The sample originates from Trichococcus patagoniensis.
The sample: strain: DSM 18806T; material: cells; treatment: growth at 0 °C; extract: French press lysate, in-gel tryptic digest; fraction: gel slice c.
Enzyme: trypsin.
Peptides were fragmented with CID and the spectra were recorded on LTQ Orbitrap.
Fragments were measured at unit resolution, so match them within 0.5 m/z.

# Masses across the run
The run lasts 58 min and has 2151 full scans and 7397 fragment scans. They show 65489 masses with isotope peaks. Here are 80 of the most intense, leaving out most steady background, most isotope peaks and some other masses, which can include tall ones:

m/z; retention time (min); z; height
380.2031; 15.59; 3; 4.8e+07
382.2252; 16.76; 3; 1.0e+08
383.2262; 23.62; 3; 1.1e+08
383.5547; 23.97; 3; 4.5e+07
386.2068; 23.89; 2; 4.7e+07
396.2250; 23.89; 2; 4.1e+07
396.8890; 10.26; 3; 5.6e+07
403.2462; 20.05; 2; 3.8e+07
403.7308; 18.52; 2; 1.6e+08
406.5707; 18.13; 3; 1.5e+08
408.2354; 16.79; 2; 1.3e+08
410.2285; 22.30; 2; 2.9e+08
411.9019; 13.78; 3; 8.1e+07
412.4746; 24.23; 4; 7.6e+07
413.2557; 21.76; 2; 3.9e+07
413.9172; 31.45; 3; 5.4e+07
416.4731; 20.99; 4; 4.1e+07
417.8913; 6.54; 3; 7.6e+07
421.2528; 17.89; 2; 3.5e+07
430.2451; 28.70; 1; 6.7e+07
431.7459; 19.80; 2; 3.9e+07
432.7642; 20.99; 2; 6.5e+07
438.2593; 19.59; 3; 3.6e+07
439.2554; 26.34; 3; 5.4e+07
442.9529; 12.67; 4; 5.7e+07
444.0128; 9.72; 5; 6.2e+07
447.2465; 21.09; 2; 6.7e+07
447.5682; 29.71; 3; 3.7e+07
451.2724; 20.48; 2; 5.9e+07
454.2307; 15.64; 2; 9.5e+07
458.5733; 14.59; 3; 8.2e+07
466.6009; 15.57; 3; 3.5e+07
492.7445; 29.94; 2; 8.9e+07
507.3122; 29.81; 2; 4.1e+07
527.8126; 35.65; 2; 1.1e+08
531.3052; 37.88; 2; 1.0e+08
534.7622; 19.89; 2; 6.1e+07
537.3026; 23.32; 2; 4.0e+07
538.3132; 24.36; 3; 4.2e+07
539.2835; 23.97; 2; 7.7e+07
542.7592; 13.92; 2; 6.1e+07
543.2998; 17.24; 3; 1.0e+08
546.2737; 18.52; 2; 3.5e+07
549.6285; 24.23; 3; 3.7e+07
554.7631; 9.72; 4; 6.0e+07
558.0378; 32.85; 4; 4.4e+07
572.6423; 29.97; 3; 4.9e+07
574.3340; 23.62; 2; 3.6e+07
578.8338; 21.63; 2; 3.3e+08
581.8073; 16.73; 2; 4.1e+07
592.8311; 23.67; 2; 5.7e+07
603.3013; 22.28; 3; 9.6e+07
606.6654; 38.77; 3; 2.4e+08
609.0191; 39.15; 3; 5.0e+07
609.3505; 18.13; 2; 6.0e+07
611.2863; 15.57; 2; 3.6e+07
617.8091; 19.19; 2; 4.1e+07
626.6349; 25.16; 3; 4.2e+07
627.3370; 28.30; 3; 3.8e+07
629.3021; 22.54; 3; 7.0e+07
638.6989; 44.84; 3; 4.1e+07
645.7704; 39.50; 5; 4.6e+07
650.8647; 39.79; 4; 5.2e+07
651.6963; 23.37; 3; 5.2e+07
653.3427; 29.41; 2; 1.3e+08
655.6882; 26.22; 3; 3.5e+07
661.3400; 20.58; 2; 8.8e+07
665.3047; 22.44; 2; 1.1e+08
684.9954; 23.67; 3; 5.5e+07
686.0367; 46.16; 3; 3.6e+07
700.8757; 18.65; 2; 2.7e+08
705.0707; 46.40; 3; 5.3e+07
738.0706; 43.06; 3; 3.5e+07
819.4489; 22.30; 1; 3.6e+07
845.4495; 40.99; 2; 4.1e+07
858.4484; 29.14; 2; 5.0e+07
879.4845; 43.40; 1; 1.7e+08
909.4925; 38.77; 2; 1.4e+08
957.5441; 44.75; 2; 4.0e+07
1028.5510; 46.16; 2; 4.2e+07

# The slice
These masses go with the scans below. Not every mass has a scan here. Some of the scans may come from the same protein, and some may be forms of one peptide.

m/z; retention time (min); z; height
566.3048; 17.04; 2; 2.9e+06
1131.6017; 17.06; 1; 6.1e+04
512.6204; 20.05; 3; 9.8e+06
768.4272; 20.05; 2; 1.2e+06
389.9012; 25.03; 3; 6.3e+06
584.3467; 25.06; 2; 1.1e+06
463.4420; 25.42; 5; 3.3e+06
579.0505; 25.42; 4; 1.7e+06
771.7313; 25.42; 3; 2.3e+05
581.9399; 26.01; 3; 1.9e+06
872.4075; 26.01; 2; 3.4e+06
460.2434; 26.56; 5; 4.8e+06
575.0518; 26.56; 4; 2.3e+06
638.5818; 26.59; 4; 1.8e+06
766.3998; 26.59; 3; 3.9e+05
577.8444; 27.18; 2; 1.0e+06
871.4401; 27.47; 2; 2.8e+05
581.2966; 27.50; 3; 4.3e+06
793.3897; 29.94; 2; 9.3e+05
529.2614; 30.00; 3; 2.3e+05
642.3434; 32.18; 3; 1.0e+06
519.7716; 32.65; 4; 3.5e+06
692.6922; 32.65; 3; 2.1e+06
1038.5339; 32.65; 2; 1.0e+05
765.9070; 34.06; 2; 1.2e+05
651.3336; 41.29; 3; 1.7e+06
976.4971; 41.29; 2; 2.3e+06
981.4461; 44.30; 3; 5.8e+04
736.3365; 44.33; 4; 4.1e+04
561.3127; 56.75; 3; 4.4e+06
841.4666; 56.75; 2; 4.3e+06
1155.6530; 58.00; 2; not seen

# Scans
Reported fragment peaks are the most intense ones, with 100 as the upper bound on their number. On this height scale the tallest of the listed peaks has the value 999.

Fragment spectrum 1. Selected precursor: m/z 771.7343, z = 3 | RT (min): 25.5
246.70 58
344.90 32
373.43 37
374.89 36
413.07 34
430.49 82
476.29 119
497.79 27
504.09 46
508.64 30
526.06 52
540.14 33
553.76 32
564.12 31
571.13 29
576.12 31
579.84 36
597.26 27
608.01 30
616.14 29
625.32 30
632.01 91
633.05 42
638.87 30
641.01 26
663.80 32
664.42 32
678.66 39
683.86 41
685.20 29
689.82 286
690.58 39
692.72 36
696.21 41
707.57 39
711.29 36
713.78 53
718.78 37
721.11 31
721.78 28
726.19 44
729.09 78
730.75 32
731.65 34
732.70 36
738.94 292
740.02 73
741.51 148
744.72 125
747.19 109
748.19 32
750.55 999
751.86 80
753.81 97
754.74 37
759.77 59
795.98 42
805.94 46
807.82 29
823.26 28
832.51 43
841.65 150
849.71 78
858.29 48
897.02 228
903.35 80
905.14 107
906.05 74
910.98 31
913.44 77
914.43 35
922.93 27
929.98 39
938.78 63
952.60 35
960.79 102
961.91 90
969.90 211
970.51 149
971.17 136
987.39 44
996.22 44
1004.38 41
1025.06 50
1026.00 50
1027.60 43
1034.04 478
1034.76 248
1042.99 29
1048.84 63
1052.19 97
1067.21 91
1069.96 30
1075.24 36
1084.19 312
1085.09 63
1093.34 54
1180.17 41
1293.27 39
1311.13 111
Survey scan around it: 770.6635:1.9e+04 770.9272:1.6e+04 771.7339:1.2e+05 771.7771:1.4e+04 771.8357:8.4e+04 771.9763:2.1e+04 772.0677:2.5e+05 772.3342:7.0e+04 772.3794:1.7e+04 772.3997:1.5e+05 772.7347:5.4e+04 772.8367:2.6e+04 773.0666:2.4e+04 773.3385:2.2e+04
Best candidate: VM[Oxidation]KEQAEGQATHEELKDLLK
Est. probability: 99%
Source protein: Argininosuccinate synthase (argG, A0A2T5IMJ8)
Matched peaks:
| m/z | ion |
|---|---|
| 373.43 | y3 |
| 741.51 | y13(2+) |
| 805.94 | y14(2+) |
| 841.65 | y15(2+) |
| 969.90 | y17(2+) |
| 1034.04 | y18(2+) |
| 689.82 | y18(3+) |
| 738.94 | y19(3+) |
| 971.17 | b17(2+) |
| 1084.19 | b19(2+) |
| 476.29 | a4 |

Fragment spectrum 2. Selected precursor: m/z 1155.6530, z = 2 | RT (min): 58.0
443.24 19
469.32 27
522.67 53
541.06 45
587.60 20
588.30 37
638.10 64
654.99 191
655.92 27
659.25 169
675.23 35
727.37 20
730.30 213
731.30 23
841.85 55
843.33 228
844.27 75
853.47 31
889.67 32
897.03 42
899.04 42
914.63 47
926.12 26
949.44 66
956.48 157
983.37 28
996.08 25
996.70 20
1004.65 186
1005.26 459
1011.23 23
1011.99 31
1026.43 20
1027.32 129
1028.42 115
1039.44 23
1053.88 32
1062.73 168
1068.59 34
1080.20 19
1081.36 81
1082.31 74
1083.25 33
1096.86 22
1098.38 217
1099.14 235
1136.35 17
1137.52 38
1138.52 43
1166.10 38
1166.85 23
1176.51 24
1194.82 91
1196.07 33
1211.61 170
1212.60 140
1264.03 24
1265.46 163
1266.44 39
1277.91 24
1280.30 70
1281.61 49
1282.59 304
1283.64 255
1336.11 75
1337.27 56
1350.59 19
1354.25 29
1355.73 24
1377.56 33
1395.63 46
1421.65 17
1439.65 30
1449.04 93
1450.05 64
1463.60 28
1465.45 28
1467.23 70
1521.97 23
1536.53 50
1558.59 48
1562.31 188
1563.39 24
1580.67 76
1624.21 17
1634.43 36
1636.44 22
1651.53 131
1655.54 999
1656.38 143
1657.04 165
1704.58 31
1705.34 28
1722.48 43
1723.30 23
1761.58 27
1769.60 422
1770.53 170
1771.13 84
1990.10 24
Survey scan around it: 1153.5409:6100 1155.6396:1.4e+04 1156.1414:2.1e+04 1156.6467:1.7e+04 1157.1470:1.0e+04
Best candidate: SVDPAANPYLALAALLAAGLDGVK
Est. probability: 99%
Source protein: Glutamine synthetase (C8U37_111101, A0A2T5IJL2)
Matched peaks:
| m/z | ion |
|---|---|
| 588.30 | y6 |
| 659.25 | y7 |
| 730.30 | y8 |
| 843.33 | y9 |
| 956.48 | y10 |
| 1027.32 | y11 |
| 1098.38 | y12 |
| 1211.61 | y13 |
| 1282.59 | y14 |
| 1395.63 | y15 |
| 1655.54 | y17 |
| 1769.60 | y18 |
| 1005.26 | y21(2+) |
| 1062.73 | y22(2+) |
| 541.06 | b6 |
| 654.99 | b7 |
| 1099.14 | b11 |
| 1580.67 | b16 |
| 1651.53 | b17 |
| 638.10 | b7-NH3 |
| 1011.23 | b10-NH3 |
| 1081.36 | b11-H2O |
| 1439.65 | a15 |
| 1265.46 | b13-H2O or y14-NH3 |
| 655.92 | b7 isotope |
| 731.30 | y8 isotope |
| 844.27 | y9 isotope |
| 1656.38 | y17 isotope |
| 1770.53 | y18 isotope |

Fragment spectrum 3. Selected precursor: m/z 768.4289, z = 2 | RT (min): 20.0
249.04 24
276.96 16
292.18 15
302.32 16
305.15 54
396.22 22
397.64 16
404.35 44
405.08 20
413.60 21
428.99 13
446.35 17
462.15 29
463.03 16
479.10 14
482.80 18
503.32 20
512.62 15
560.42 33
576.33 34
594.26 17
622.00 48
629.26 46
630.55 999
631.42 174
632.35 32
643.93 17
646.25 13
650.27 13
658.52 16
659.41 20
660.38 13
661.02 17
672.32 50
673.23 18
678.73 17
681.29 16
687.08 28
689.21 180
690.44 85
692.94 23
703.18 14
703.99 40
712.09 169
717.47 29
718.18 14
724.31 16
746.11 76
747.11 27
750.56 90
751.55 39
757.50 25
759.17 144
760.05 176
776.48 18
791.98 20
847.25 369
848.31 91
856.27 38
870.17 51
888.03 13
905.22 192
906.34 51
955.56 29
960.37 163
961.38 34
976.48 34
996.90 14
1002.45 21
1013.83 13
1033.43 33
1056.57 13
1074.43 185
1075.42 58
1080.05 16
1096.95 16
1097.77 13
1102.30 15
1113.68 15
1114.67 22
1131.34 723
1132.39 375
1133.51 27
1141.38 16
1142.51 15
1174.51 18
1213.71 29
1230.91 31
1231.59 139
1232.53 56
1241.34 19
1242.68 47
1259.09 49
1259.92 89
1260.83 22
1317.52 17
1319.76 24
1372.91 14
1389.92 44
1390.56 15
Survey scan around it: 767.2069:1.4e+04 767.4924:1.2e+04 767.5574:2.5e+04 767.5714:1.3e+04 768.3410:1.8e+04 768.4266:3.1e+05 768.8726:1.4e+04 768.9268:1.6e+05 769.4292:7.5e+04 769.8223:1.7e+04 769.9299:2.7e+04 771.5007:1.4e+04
Best candidate: LYKGNITDAGVVSAK
Est. probability: 99%
Source protein: Argininosuccinate synthase (argG, A0A2T5IMJ8)
Matched peaks:
| m/z | ion |
|---|---|
| 305.15 | y3 |
| 503.32 | y5 |
| 746.11 | y8 |
| 847.25 | y9 |
| 960.37 | y10 |
| 1074.43 | y11 |
| 1131.34 | y12 |
| 630.55 | y13(2+) |
| 712.09 | y14(2+) |
| 462.15 | b4 |
| 576.33 | b5 |
| 689.21 | b6 |
| 905.22 | b8 |
| 976.48 | b9 |
| 1033.43 | b10 |
| 1231.59 | b12 |
| 672.32 | b6-NH3 |
| 249.04 | a2 |
| 759.17 | precursor-H2O(2+) |
| 673.23 | b6-NH3 isotope |
| 747.11 | y8 isotope |
| 848.31 | y9 isotope |
| 906.34 | b8 isotope |
| 961.38 | y10 isotope |
| 1075.42 | y11 isotope |
| 1232.53 | b12 isotope |

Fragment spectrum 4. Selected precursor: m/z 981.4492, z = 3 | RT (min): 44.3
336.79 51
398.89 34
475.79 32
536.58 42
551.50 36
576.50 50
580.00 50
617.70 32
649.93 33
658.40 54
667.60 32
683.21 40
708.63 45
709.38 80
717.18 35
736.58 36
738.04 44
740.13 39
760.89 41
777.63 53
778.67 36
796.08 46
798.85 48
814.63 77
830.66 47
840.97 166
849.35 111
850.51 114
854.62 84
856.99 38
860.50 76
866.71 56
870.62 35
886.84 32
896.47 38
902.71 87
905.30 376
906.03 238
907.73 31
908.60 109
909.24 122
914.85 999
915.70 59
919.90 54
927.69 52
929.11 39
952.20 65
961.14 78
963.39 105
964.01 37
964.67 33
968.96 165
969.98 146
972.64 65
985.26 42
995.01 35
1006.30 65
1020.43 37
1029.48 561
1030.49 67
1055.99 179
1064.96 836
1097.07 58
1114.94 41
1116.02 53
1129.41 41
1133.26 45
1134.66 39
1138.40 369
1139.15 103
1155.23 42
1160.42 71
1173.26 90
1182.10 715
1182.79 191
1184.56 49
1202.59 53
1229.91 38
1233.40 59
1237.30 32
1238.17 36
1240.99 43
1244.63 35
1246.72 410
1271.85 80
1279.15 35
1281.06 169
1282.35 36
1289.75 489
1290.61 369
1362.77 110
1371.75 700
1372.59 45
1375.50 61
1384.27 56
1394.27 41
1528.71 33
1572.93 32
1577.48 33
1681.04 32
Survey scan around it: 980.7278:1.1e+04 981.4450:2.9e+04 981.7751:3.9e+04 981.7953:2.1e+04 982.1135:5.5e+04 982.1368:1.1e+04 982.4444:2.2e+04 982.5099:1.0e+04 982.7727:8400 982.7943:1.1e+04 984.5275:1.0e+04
Best candidate: SLYSESFATFESDDVYNHTDAAGFIR
Est. probability: 99%
Source protein: Argininosuccinate synthase (argG, A0A2T5IMJ8)
Matched peaks:
| m/z | ion |
|---|---|
| 850.51 | y8 |
| 840.97 | y15(2+) |
| 905.30 | y16(2+) |
| 1029.48 | y18(2+) |
| 1064.96 | y19(2+) |
| 1138.40 | y20(2+) |
| 1182.10 | y21(2+) |
| 1246.72 | y22(2+) |
| 1289.75 | y23(2+) |
| 1371.75 | y24(2+) |
| 914.85 | y24(3+) |
| 1155.23 | b20(2+) |
| 1055.99 | y19-H2O(2+) |
| 1173.26 | y21-H2O(2+) |
| 1281.06 | y23-H2O(2+) |
| 854.62 | y23-H2O(3+) |
| 1362.77 | y24-H2O(2+) |
| 1244.63 | b11-H2O |

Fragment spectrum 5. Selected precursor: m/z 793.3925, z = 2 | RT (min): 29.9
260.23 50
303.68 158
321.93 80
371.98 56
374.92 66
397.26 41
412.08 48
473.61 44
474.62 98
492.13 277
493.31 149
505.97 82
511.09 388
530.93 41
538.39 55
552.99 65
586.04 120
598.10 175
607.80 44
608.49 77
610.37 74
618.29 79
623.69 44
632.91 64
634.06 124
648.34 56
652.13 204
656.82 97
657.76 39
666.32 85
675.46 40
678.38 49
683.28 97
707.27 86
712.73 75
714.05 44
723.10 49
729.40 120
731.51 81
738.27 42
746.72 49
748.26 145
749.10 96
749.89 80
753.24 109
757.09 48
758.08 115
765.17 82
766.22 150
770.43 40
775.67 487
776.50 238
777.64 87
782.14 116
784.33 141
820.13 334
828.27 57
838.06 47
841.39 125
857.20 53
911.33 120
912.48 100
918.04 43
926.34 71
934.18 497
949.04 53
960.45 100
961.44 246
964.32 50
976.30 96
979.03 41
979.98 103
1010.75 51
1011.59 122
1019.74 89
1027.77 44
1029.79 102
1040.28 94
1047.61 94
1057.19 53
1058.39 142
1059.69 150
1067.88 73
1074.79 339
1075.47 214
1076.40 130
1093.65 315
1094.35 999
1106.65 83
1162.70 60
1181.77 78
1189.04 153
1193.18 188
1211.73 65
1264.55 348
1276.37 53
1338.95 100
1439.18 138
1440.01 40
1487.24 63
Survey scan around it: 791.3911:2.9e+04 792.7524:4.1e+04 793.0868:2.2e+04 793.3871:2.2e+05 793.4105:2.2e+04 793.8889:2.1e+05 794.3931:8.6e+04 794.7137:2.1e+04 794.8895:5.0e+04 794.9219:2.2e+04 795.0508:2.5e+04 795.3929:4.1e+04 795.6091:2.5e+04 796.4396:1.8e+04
Best candidate: GYTAVC[Carbamidomethyl]NPIVNSYK
Est. probability: 99%
Source protein: Glutamine synthetase (C8U37_111101, A0A2T5IJL2)
Matched peaks:
| m/z | ion |
|---|---|
| 397.26 | y3 |
| 511.09 | y4 |
| 610.37 | y5 |
| 723.10 | y6 |
| 820.13 | y7 |
| 934.18 | y8 |
| 1094.35 | y9 |
| 1264.55 | y11 |
| 632.91 | y11(2+) |
| 683.28 | y12(2+) |
| 321.93 | b3 |
| 492.13 | b5 |
| 652.13 | b6 |
| 766.22 | b7 |
| 976.30 | b9 |
| 1075.47 | b10 |
| 1276.37 | b12 |
| 374.92 | b4-H2O |
| 634.06 | b6-H2O |
| 748.26 | b7-H2O |
| 1058.39 | b10-NH3 |
| 738.27 | a7 |
| 784.33 | precursor-H2O(2+) |
| 1076.40 | b10 isotope |

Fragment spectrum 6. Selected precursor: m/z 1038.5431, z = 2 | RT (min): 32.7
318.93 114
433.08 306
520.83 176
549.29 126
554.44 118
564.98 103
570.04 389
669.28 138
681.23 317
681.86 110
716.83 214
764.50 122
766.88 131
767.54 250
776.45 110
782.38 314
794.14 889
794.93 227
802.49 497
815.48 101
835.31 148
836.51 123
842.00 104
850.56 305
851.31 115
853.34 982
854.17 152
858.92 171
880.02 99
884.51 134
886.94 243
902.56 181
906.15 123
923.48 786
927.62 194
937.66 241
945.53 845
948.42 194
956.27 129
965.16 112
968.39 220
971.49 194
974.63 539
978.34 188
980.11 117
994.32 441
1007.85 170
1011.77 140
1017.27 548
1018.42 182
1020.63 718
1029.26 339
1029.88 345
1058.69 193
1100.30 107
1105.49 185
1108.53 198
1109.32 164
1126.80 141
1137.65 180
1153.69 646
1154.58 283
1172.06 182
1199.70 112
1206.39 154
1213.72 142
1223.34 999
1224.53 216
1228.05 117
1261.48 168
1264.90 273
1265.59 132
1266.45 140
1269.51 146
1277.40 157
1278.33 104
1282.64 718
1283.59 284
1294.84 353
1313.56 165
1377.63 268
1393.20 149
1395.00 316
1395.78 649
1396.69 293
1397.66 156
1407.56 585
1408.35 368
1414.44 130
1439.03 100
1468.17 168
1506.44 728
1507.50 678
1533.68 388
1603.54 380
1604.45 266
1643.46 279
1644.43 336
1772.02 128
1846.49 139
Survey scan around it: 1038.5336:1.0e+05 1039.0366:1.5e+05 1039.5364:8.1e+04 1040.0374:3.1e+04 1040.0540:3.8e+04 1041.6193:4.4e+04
Best candidate: MVEIAHLENADAIVHGATGK
Est. probability: 99%
Source protein: Argininosuccinate synthase (argG, A0A2T5IMJ8)
Matched peaks:
| m/z | ion |
|---|---|
| 433.08 | y5 |
| 570.04 | y6 |
| 669.28 | y7 |
| 782.38 | y8 |
| 853.34 | y9 |
| 968.39 | y10 |
| 1153.69 | y12 |
| 1282.64 | y13 |
| 1395.78 | y14 |
| 766.88 | y15(2+) |
| 1603.54 | y16 |
| 802.49 | y16(2+) |
| 858.92 | y17(2+) |
| 681.23 | b6 |
| 794.14 | b7 |
| 1108.53 | b10 |
| 1223.34 | b11 |
| 1407.56 | b13 |
| 1506.44 | b14 |
| 835.31 | y9-H2O |
| 1377.63 | y14-H2O |
| 1206.39 | b11-NH3 |
| 1277.40 | b12-NH3 |
| 923.48 | b8 or y18(2+) |
| 1029.26 | precursor-H2O(2+) |
| 854.17 | y9 isotope |
| 1154.58 | y12 isotope |
| 1224.53 | b11 isotope |
| 1278.33 | b12-NH3 isotope |
| 1283.59 | y13 isotope |
| 1396.69 | y14 isotope |
| 1507.50 | b14 isotope |
| 1604.45 | y16 isotope |

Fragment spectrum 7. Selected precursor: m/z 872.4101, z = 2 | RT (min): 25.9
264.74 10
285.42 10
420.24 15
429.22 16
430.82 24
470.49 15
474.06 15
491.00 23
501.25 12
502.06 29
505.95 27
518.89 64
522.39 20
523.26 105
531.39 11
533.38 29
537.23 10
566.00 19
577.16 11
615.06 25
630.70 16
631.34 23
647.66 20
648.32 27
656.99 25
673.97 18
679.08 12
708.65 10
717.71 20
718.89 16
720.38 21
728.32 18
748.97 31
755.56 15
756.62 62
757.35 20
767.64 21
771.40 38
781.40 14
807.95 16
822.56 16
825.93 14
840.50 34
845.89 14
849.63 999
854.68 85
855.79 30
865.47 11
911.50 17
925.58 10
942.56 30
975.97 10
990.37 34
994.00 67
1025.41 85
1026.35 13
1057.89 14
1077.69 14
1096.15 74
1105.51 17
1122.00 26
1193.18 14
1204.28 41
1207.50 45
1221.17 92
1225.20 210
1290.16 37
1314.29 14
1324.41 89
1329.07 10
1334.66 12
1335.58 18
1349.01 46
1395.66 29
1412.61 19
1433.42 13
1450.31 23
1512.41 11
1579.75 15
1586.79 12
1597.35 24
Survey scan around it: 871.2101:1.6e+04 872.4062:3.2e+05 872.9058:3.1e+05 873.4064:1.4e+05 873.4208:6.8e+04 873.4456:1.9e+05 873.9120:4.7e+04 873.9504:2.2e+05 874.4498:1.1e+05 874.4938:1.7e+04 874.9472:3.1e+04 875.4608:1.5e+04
Best candidate: YANAVEAC[Carbamidomethyl]DNIQTFK
Est. probability: 99%
Source protein: Glutamine synthetase (C8U37_111101, A0A2T5IJL2)
Matched peaks:
| m/z | ion |
|---|---|
| 523.26 | y4 |
| 1025.41 | y8 |
| 1096.15 | y9 |
| 1225.20 | y10 |
| 1324.41 | y11 |
| 518.89 | b5 |
| 994.00 | b9 |
| 1221.17 | b11 |
| 1450.31 | b13 |
| 1597.35 | b14 |
| 505.95 | y4-NH3 |
| 502.06 | b5-NH3 |
| 1204.28 | b11-NH3 |
| 491.00 | a5 |
| 1026.35 | y8 isotope |

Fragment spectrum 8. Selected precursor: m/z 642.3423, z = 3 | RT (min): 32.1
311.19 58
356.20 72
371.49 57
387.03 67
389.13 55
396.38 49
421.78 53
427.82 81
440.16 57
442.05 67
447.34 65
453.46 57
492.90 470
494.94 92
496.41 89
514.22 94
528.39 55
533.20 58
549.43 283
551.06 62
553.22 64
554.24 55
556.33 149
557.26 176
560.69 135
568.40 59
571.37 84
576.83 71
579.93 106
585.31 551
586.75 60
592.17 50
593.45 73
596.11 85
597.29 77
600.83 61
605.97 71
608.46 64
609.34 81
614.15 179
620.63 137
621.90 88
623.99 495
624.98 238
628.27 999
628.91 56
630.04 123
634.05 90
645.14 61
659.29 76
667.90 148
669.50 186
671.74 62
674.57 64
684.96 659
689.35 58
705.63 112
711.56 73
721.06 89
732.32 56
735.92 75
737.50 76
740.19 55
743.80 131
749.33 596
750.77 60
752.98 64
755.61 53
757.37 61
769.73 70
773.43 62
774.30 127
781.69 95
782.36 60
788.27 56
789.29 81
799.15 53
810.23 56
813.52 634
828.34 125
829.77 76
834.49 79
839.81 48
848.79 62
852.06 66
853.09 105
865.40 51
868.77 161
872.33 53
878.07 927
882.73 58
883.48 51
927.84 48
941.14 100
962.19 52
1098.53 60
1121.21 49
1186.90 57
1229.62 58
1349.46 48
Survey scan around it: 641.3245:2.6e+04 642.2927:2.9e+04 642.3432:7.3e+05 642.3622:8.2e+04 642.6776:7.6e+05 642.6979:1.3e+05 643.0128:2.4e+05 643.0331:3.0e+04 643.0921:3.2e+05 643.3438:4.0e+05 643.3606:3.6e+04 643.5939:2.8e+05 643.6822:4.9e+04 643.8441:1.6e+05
Best candidate: AVEQEISALPDRLDNVR
Est. probability: 99%
Source protein: UDP-N-acetylglucosamine--N-acetylmuramyl-(pentapeptide) pyrophosphoryl-undecaprenol N-acetylglucosamine transferase (murG, A0A2T5IR28)
Matched peaks:
| m/z | ion |
|---|---|
| 492.90 | y8(2+) |
| 549.43 | y9(2+) |
| 585.31 | y10(2+) |
| 628.27 | y11(2+) |
| 684.96 | y12(2+) |
| 749.33 | y13(2+) |
| 813.52 | y14(2+) |
| 878.07 | y15(2+) |
| 557.26 | b5 |
| 757.37 | b7 |
| 828.34 | b8 |

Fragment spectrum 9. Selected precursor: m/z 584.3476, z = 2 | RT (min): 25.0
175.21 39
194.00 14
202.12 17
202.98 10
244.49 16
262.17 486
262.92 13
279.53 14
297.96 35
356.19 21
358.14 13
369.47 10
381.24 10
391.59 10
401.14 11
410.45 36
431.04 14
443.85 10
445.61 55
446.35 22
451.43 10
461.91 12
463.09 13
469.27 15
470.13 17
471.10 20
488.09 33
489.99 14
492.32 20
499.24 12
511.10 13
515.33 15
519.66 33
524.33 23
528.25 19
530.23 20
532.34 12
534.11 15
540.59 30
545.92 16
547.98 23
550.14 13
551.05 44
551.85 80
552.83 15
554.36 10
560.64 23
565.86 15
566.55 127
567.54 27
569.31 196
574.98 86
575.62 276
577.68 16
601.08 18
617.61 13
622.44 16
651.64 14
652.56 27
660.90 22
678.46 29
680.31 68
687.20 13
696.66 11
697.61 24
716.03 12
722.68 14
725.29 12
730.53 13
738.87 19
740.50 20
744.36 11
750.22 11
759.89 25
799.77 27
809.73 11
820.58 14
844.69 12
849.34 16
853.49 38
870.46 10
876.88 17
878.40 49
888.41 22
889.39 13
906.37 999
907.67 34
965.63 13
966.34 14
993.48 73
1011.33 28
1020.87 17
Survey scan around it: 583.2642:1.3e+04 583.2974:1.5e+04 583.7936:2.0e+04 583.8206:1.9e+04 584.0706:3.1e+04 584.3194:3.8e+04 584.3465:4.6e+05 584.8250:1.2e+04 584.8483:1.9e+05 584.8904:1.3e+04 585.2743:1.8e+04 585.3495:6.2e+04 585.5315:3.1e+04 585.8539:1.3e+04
Best candidate: SPLIRIPESR
Est. probability: 99%
Source protein: Glutamine synthetase (C8U37_111101, A0A2T5IJL2)
Matched peaks:
| m/z | ion |
|---|---|
| 175.21 | y1 |
| 262.17 | y2 |
| 488.09 | y4 |
| 492.32 | y8(2+) |
| 297.96 | b3 |
| 680.31 | b6 |
| 906.37 | b8 |
| 993.48 | b9 |
| 853.49 | y7-NH3 |
| 888.41 | b8-H2O |
| 878.40 | a8 |
| 574.98 | precursor-H2O(2+) |

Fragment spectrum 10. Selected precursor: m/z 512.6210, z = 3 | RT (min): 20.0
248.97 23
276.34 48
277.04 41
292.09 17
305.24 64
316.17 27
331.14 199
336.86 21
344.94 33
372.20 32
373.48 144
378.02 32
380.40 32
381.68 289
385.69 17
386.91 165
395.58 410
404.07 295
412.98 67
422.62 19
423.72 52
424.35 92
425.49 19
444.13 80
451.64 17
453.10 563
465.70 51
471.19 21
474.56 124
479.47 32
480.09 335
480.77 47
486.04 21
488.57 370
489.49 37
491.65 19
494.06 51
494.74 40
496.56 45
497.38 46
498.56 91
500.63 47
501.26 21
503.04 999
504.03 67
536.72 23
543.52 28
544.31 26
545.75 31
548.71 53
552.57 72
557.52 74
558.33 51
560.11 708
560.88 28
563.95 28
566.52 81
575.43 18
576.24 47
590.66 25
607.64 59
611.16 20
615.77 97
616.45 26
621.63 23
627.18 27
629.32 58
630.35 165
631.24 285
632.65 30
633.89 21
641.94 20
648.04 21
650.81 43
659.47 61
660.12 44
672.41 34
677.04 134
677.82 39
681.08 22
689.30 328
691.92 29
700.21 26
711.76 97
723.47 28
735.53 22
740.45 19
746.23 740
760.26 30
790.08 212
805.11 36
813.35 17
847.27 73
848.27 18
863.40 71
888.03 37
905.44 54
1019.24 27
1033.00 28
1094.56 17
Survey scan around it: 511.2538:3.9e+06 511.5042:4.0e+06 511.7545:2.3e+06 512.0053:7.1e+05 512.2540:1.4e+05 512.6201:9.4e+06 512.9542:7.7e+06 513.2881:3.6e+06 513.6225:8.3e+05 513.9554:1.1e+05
The same neutral mass as scan 3, at another charge and at about the same time. Recurring here: scan 3's b5, b6, b8, y5, y8, y9, y13(2+) and y14(2+).
Best candidate: LYKGNITDAGVVSAK
Est. probability: 99%
Source protein: Argininosuccinate synthase (argG, A0A2T5IMJ8)
Matched peaks:
| m/z | ion |
|---|---|
| 404.07 | y4 |
| 503.04 | y5 |
| 560.11 | y6 |
| 631.24 | y7 |
| 746.23 | y8 |
| 373.48 | y8(2+) |
| 847.27 | y9 |
| 424.35 | y9(2+) |
| 630.35 | y13(2+) |
| 711.76 | y14(2+) |
| 277.04 | b2 |
| 576.24 | b5 |
| 689.30 | b6 |
| 790.08 | b7 |
| 395.58 | b7(2+) |
| 905.44 | b8 |
| 453.10 | b8(2+) |
| 488.57 | b9(2+) |
| 248.97 | a2 |
| 444.13 | b4-H2O or b8-H2O(2+) |
| 566.52 | y12(2+) or b11(2+) |
| 504.03 | y5 isotope |
| 848.27 | y9 isotope |

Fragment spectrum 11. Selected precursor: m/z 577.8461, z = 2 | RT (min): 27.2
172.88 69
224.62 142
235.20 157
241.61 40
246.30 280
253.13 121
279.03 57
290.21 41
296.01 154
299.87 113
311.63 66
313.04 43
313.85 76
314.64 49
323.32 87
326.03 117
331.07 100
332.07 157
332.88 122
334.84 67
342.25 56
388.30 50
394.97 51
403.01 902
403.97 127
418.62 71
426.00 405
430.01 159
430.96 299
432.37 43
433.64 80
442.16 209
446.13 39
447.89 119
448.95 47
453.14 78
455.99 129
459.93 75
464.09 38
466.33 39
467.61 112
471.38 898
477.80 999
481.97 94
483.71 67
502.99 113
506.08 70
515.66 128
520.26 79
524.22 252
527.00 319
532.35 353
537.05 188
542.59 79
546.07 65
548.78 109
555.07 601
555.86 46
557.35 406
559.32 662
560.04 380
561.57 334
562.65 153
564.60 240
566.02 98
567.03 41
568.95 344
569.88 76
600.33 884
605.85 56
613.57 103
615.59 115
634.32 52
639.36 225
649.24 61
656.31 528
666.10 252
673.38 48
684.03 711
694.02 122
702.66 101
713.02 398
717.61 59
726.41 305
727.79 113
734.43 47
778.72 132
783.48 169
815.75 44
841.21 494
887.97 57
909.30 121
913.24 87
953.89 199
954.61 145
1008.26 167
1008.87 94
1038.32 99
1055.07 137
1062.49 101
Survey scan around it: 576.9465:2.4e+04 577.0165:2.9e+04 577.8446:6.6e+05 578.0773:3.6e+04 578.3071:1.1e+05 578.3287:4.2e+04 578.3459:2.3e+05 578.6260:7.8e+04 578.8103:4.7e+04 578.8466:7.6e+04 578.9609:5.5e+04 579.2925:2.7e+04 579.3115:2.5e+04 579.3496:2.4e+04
Best candidate: VTLQLEPQVK
Est. probability: 99%
Source protein: Uncharacterized protein (C8U37_107109, A0A2T5ILQ3)
Matched peaks:
| m/z | ion |
|---|---|
| 471.38 | y4 |
| 600.33 | y5 |
| 713.02 | y6 |
| 841.21 | y7 |
| 954.61 | y8 |
| 477.80 | y8(2+) |
| 313.85 | b3 |
| 442.16 | b4 |
| 555.07 | b5 |
| 684.03 | b6 |
| 909.30 | b8 |
| 1008.26 | b9 |
| 453.14 | y4-H2O |
| 296.01 | b3-H2O |
| 537.05 | b5-H2O |
| 666.10 | b6-H2O |
| 172.88 | a2 |
| 568.95 | precursor-H2O(2+) |

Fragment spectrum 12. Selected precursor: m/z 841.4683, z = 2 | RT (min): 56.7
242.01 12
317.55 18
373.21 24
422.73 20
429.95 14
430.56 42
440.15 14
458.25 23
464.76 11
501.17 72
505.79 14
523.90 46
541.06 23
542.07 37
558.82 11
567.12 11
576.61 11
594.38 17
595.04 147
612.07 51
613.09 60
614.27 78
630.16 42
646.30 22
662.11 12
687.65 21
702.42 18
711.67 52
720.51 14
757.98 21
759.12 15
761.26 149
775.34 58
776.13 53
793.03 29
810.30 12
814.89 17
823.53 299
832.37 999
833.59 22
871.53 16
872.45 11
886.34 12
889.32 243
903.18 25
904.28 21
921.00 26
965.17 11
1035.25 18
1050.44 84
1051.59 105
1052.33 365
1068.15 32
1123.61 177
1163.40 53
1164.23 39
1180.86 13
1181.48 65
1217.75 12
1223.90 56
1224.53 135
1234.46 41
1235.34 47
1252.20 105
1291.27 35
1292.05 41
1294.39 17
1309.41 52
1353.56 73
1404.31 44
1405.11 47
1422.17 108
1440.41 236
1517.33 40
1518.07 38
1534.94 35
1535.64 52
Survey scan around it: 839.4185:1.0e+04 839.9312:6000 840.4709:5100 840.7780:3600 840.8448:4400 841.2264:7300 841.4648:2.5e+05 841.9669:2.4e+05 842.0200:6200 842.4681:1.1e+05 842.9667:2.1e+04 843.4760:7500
Best candidate: QLSETAYQFIAGLIK
Est. probability: 99%
Source protein: Glutamine synthetase (C8U37_111101, A0A2T5IJL2)
Matched peaks:
| m/z | ion |
|---|---|
| 373.21 | y3 |
| 501.17 | y5 |
| 614.27 | y6 |
| 761.26 | y7 |
| 889.32 | y8 |
| 1052.33 | y9 |
| 1123.61 | y10 |
| 1224.53 | y11 |
| 1353.56 | y12 |
| 1440.41 | y13 |
| 458.25 | b4 |
| 630.16 | b6 |
| 793.03 | b7 |
| 1068.15 | b9 |
| 1181.48 | b10 |
| 1252.20 | b11 |
| 1309.41 | b12 |
| 541.06 | b5-H2O |
| 542.07 | b5-NH3 |
| 612.07 | b6-H2O |
| 613.09 | b6-NH3 |
| 775.34 | b7-H2O |
| 903.18 | b8-H2O |
| 1050.44 | b9-H2O |
| 1163.40 | b10-H2O |
| 1234.46 | b11-H2O |
| 1235.34 | b11-NH3 |
| 832.37 | precursor-H2O(2+) |
| 1164.23 | b10-H2O isotope |

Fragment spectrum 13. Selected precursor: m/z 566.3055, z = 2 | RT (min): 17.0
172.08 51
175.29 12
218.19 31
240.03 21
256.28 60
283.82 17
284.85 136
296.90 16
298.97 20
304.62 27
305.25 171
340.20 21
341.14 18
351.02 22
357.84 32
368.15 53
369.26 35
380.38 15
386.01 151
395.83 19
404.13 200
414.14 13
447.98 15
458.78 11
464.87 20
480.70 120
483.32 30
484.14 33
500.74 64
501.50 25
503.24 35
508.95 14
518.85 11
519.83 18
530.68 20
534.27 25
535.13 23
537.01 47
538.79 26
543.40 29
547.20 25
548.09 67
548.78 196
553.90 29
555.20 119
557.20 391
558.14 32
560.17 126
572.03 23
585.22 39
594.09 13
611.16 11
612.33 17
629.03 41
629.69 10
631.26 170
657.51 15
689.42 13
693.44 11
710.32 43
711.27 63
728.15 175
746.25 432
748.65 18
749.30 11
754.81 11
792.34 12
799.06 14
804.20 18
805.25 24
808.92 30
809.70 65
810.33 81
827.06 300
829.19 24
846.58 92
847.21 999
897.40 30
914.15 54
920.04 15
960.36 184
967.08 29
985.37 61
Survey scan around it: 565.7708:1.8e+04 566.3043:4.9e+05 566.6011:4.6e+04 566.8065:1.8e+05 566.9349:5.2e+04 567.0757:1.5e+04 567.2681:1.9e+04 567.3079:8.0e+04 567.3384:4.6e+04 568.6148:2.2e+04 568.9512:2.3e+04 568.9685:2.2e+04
Relative to scan 10, this peptide measures about 404.24 Da lighter. Recurring here: scan 10's y4, y5, y6, y7, y8 and y9. Shifted by that mass: scan 10's b5 to 172.08 (b2 here), b6 to 284.85 (b3 here), b7 to 386.01 (b4 here).
Best candidate: GNITDAGVVSAK
Est. probability: 99%
Source protein: Argininosuccinate synthase (argG, A0A2T5IMJ8)
Matched peaks:
| m/z | ion |
|---|---|
| 305.25 | y3 |
| 404.13 | y4 |
| 503.24 | y5 |
| 560.17 | y6 |
| 631.26 | y7 |
| 746.25 | y8 |
| 847.21 | y9 |
| 960.36 | y10 |
| 480.70 | y10(2+) |
| 172.08 | b2 |
| 284.85 | b3 |
| 386.01 | b4 |
| 572.03 | b6 |
| 629.03 | b7 |
| 728.15 | b8 |
| 827.06 | b9 |
| 914.15 | b10 |
| 985.37 | b11 |
| 829.19 | y9-H2O |
| 368.15 | b4-H2O |
| 484.14 | b5-NH3 |
| 555.20 | b6-NH3 |
| 711.27 | b8-NH3 |
| 810.33 | b9-NH3 |
| 897.40 | b10-NH3 |
| 557.20 | precursor-H2O(2+) |

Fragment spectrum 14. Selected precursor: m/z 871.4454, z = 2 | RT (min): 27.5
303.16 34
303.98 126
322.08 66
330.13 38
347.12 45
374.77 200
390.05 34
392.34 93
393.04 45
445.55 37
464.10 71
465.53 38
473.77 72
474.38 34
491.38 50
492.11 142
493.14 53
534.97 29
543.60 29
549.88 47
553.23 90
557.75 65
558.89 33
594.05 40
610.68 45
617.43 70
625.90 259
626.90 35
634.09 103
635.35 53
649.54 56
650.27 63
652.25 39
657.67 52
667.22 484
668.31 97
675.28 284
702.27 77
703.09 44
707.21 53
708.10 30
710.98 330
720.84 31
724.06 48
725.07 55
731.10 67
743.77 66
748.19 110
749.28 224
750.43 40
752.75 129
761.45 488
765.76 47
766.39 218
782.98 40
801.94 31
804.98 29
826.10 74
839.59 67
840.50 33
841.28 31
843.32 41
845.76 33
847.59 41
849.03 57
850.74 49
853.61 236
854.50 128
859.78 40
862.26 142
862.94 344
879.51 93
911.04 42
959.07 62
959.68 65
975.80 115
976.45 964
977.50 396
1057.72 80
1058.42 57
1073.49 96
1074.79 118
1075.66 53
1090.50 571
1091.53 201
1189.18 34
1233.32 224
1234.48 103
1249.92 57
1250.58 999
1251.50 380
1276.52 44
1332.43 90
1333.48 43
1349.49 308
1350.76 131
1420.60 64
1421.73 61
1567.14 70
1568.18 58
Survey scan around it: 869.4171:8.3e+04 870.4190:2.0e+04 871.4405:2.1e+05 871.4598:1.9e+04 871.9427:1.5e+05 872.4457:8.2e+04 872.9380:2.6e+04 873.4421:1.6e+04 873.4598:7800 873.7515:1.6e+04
Against scan 5, this peptide measures about 156.11 Da heavier. Shared peaks include scan 5's b3, b5, b6 and b12. Moved by the same mass: that scan's y3 to 553.23 (y4 here), y4 to 667.22 (y5 here), y5 to 766.39 (y6 here), y6 to 879.51 (y7 here), y7 to 976.45 (y8 here).
Best candidate: GYTAVC[Carbamidomethyl]NPIVNSYKR
Est. probability: 99%
Source protein: Glutamine synthetase (C8U37_111101, A0A2T5IJL2)
Matched peaks:
| m/z | ion |
|---|---|
| 303.16 | y2 |
| 553.23 | y4 |
| 667.22 | y5 |
| 766.39 | y6 |
| 879.51 | y7 |
| 976.45 | y8 |
| 1090.50 | y9 |
| 1250.58 | y10 |
| 625.90 | y10(2+) |
| 1349.49 | y11 |
| 675.28 | y11(2+) |
| 1420.60 | y12 |
| 710.98 | y12(2+) |
| 761.45 | y13(2+) |
| 322.08 | b3 |
| 393.04 | b4 |
| 492.11 | b5 |
| 652.25 | b6 |
| 1276.52 | b12 |
| 650.27 | y5-NH3 |
| 1073.49 | y9-NH3 |
| 1332.43 | y11-NH3 |
| 303.98 | b3-H2O |
| 634.09 | b6-H2O |
| 748.19 | b7-H2O |
| 1058.42 | b10-NH3 |
| 464.10 | a5 |
| 749.28 | b7-NH3 or y6-NH3 |
| 862.26 | precursor-H2O(2+) |
| 493.14 | b5 isotope |
| 668.31 | y5 isotope |
| 977.50 | y8 isotope |
| 1091.53 | y9 isotope |
| 1251.50 | y10 isotope |
| 1333.48 | y11-NH3 isotope |
| 1421.73 | y12 isotope |

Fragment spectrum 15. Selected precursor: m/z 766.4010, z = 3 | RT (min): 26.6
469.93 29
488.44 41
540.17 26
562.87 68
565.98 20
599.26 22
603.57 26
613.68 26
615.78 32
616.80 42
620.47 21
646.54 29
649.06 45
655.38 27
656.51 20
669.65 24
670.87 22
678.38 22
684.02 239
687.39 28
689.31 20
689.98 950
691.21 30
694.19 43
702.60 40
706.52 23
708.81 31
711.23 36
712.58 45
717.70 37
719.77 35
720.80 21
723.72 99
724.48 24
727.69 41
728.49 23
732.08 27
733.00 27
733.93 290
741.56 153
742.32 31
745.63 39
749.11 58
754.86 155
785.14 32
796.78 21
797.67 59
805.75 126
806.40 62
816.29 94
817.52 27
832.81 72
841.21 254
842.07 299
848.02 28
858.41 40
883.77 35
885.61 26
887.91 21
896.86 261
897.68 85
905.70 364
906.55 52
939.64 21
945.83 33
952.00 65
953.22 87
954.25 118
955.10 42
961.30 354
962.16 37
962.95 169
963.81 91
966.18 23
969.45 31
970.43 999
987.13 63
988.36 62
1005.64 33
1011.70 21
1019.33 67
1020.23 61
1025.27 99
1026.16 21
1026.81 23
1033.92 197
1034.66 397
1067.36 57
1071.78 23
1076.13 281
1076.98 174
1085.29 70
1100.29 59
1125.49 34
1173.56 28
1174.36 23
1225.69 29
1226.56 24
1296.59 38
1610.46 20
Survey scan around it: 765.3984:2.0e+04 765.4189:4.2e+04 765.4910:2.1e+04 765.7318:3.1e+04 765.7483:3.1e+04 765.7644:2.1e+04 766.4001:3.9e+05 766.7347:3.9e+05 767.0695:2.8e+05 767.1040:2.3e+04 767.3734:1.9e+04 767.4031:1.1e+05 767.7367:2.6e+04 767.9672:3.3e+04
Relative to scan 1, this peptide measures about 16.00 Da lighter. Shared peaks include scan 1's y13(2+), y14(2+), y18(2+) and y18(3+). Shifted by that mass, divided by the ion's charge: that scan's b17(2+) to 962.95, b19(2+) to 1076.13.
Best candidate: VMKEQAEGQATHEELKDLLK
Est. probability: 99%
Source protein: Argininosuccinate synthase (argG, A0A2T5IMJ8)
Matched peaks:
| m/z | ion |
|---|---|
| 858.41 | y7 |
| 1225.69 | y10 |
| 1296.59 | y11 |
| 649.06 | y11(2+) |
| 741.56 | y13(2+) |
| 805.75 | y14(2+) |
| 970.43 | y17(2+) |
| 1033.92 | y18(2+) |
| 689.98 | y18(3+) |
| 687.39 | b6 |
| 816.29 | b7 |
| 1173.56 | b11 |
| 962.95 | b17(2+) |
| 1076.13 | b19(2+) |
| 1025.27 | y18-H2O(2+) |
| 954.25 | b17-H2O(2+) |
| 684.02 | y18-H2O(3+) or y18-NH3(3+) |
| 841.21 | b15(2+) or y15(2+) |
| 905.70 | y16(2+) or b16(2+) |
| 1174.36 | b11 isotope |
| 1226.56 | y10 isotope |

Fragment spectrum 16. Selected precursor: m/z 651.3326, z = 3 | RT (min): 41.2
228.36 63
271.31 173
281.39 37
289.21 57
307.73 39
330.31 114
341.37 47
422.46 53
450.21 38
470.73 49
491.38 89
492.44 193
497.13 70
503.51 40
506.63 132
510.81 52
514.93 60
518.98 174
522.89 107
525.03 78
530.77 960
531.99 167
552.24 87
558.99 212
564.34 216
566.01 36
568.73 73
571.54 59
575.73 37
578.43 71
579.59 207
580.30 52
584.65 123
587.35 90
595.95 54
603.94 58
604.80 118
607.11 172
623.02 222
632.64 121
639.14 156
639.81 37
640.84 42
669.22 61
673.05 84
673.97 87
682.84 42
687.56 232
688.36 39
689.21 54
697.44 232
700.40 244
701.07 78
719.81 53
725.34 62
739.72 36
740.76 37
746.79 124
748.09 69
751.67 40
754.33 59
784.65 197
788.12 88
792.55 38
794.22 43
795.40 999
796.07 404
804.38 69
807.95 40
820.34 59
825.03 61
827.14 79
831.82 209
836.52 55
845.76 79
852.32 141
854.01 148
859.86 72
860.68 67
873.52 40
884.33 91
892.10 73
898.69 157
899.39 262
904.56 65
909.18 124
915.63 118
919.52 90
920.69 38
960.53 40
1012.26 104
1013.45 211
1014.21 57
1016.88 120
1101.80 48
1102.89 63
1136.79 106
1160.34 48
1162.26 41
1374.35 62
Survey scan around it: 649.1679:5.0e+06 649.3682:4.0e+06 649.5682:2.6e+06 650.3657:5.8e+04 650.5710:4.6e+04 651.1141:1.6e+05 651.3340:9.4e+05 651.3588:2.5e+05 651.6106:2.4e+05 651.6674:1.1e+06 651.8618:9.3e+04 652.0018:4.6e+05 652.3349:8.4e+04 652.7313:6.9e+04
Best candidate: ALGAFVDETQQNVEGFVK
Est. probability: 90%
Source protein: Argininosuccinate synthase (argG, A0A2T5IMJ8)
Matched peaks:
| m/z | ion |
|---|---|
| 450.21 | y4 |
| 792.55 | y7 |
| 639.81 | y11(2+) |
| 697.44 | y12(2+) |
| 746.79 | y13(2+) |
| 884.33 | y16(2+) |
| 904.56 | b9 |
| 687.56 | b13(2+) |
| 854.01 | b16(2+) |

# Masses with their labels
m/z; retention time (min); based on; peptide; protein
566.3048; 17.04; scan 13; GNITDAGVVSAK; argG
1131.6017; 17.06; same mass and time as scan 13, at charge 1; GNITDAGVVSAK; argG
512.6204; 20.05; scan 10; LYKGNITDAGVVSAK; argG
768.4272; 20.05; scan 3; LYKGNITDAGVVSAK; argG
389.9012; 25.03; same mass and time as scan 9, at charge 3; SPLIRIPESR; Glutamine synthetase (A0A2T5IJL2)
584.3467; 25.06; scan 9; SPLIRIPESR; Glutamine synthetase (A0A2T5IJL2)
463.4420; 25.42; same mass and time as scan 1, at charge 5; VM[Oxidation]KEQAEGQATHEELKDLLK; argG
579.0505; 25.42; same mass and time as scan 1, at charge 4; VM[Oxidation]KEQAEGQATHEELKDLLK; argG
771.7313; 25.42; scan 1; VM[Oxidation]KEQAEGQATHEELKDLLK; argG
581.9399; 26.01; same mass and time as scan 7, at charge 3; YANAVEAC[Carbamidomethyl]DNIQTFK; Glutamine synthetase (A0A2T5IJL2)
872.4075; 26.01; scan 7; YANAVEAC[Carbamidomethyl]DNIQTFK; Glutamine synthetase (A0A2T5IJL2)
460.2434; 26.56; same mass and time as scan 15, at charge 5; VMKEQAEGQATHEELKDLLK; argG
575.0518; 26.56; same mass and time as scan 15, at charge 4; VMKEQAEGQATHEELKDLLK; argG
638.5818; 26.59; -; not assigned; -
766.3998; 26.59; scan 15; VMKEQAEGQATHEELKDLLK; argG
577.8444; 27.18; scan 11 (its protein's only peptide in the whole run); VTLQLEPQVK; Uncharacterized protein (A0A2T5ILQ3) (rests on one peptide)
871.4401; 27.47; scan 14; GYTAVC[Carbamidomethyl]NPIVNSYKR; Glutamine synthetase (A0A2T5IJL2)
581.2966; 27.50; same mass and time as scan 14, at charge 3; GYTAVC[Carbamidomethyl]NPIVNSYKR; Glutamine synthetase (A0A2T5IJL2)
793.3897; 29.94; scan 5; GYTAVC[Carbamidomethyl]NPIVNSYK; Glutamine synthetase (A0A2T5IJL2)
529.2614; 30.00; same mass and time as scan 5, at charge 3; GYTAVC[Carbamidomethyl]NPIVNSYK; Glutamine synthetase (A0A2T5IJL2)
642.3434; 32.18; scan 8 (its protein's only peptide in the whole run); AVEQEISALPDRLDNVR; murG (rests on one peptide)
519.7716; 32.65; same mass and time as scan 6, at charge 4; MVEIAHLENADAIVHGATGK; argG
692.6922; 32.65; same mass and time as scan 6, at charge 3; MVEIAHLENADAIVHGATGK; argG
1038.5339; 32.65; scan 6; MVEIAHLENADAIVHGATGK; argG
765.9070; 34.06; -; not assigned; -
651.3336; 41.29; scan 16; ALGAFVDETQQNVEGFVK; argG
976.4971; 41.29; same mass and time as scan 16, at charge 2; ALGAFVDETQQNVEGFVK; argG
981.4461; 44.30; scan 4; SLYSESFATFESDDVYNHTDAAGFIR; argG
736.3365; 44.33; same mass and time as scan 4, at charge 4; SLYSESFATFESDDVYNHTDAAGFIR; argG
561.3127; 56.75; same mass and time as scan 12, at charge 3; QLSETAYQFIAGLIK; Glutamine synthetase (A0A2T5IJL2)
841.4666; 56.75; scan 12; QLSETAYQFIAGLIK; Glutamine synthetase (A0A2T5IJL2)
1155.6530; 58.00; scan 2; SVDPAANPYLALAALLAAGLDGVK; Glutamine synthetase (A0A2T5IJL2)

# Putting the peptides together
- Scans 1, 3, 4, 6, 10, 13, 15 and 16: 6 peptides of Argininosuccinate synthase (argG, A0A2T5IMJ8). These scans cover residues 107-126, 330-347, 350-390 and 400-419 of its 419 residues.
- Scans 2, 5, 7, 9, 12 and 14: 6 peptides of Glutamine synthetase (C8U37_111101, A0A2T5IJL2). These scans cover residues 201-215, 266-280, 284-298, 317-326 and 336-359 of its 444 residues.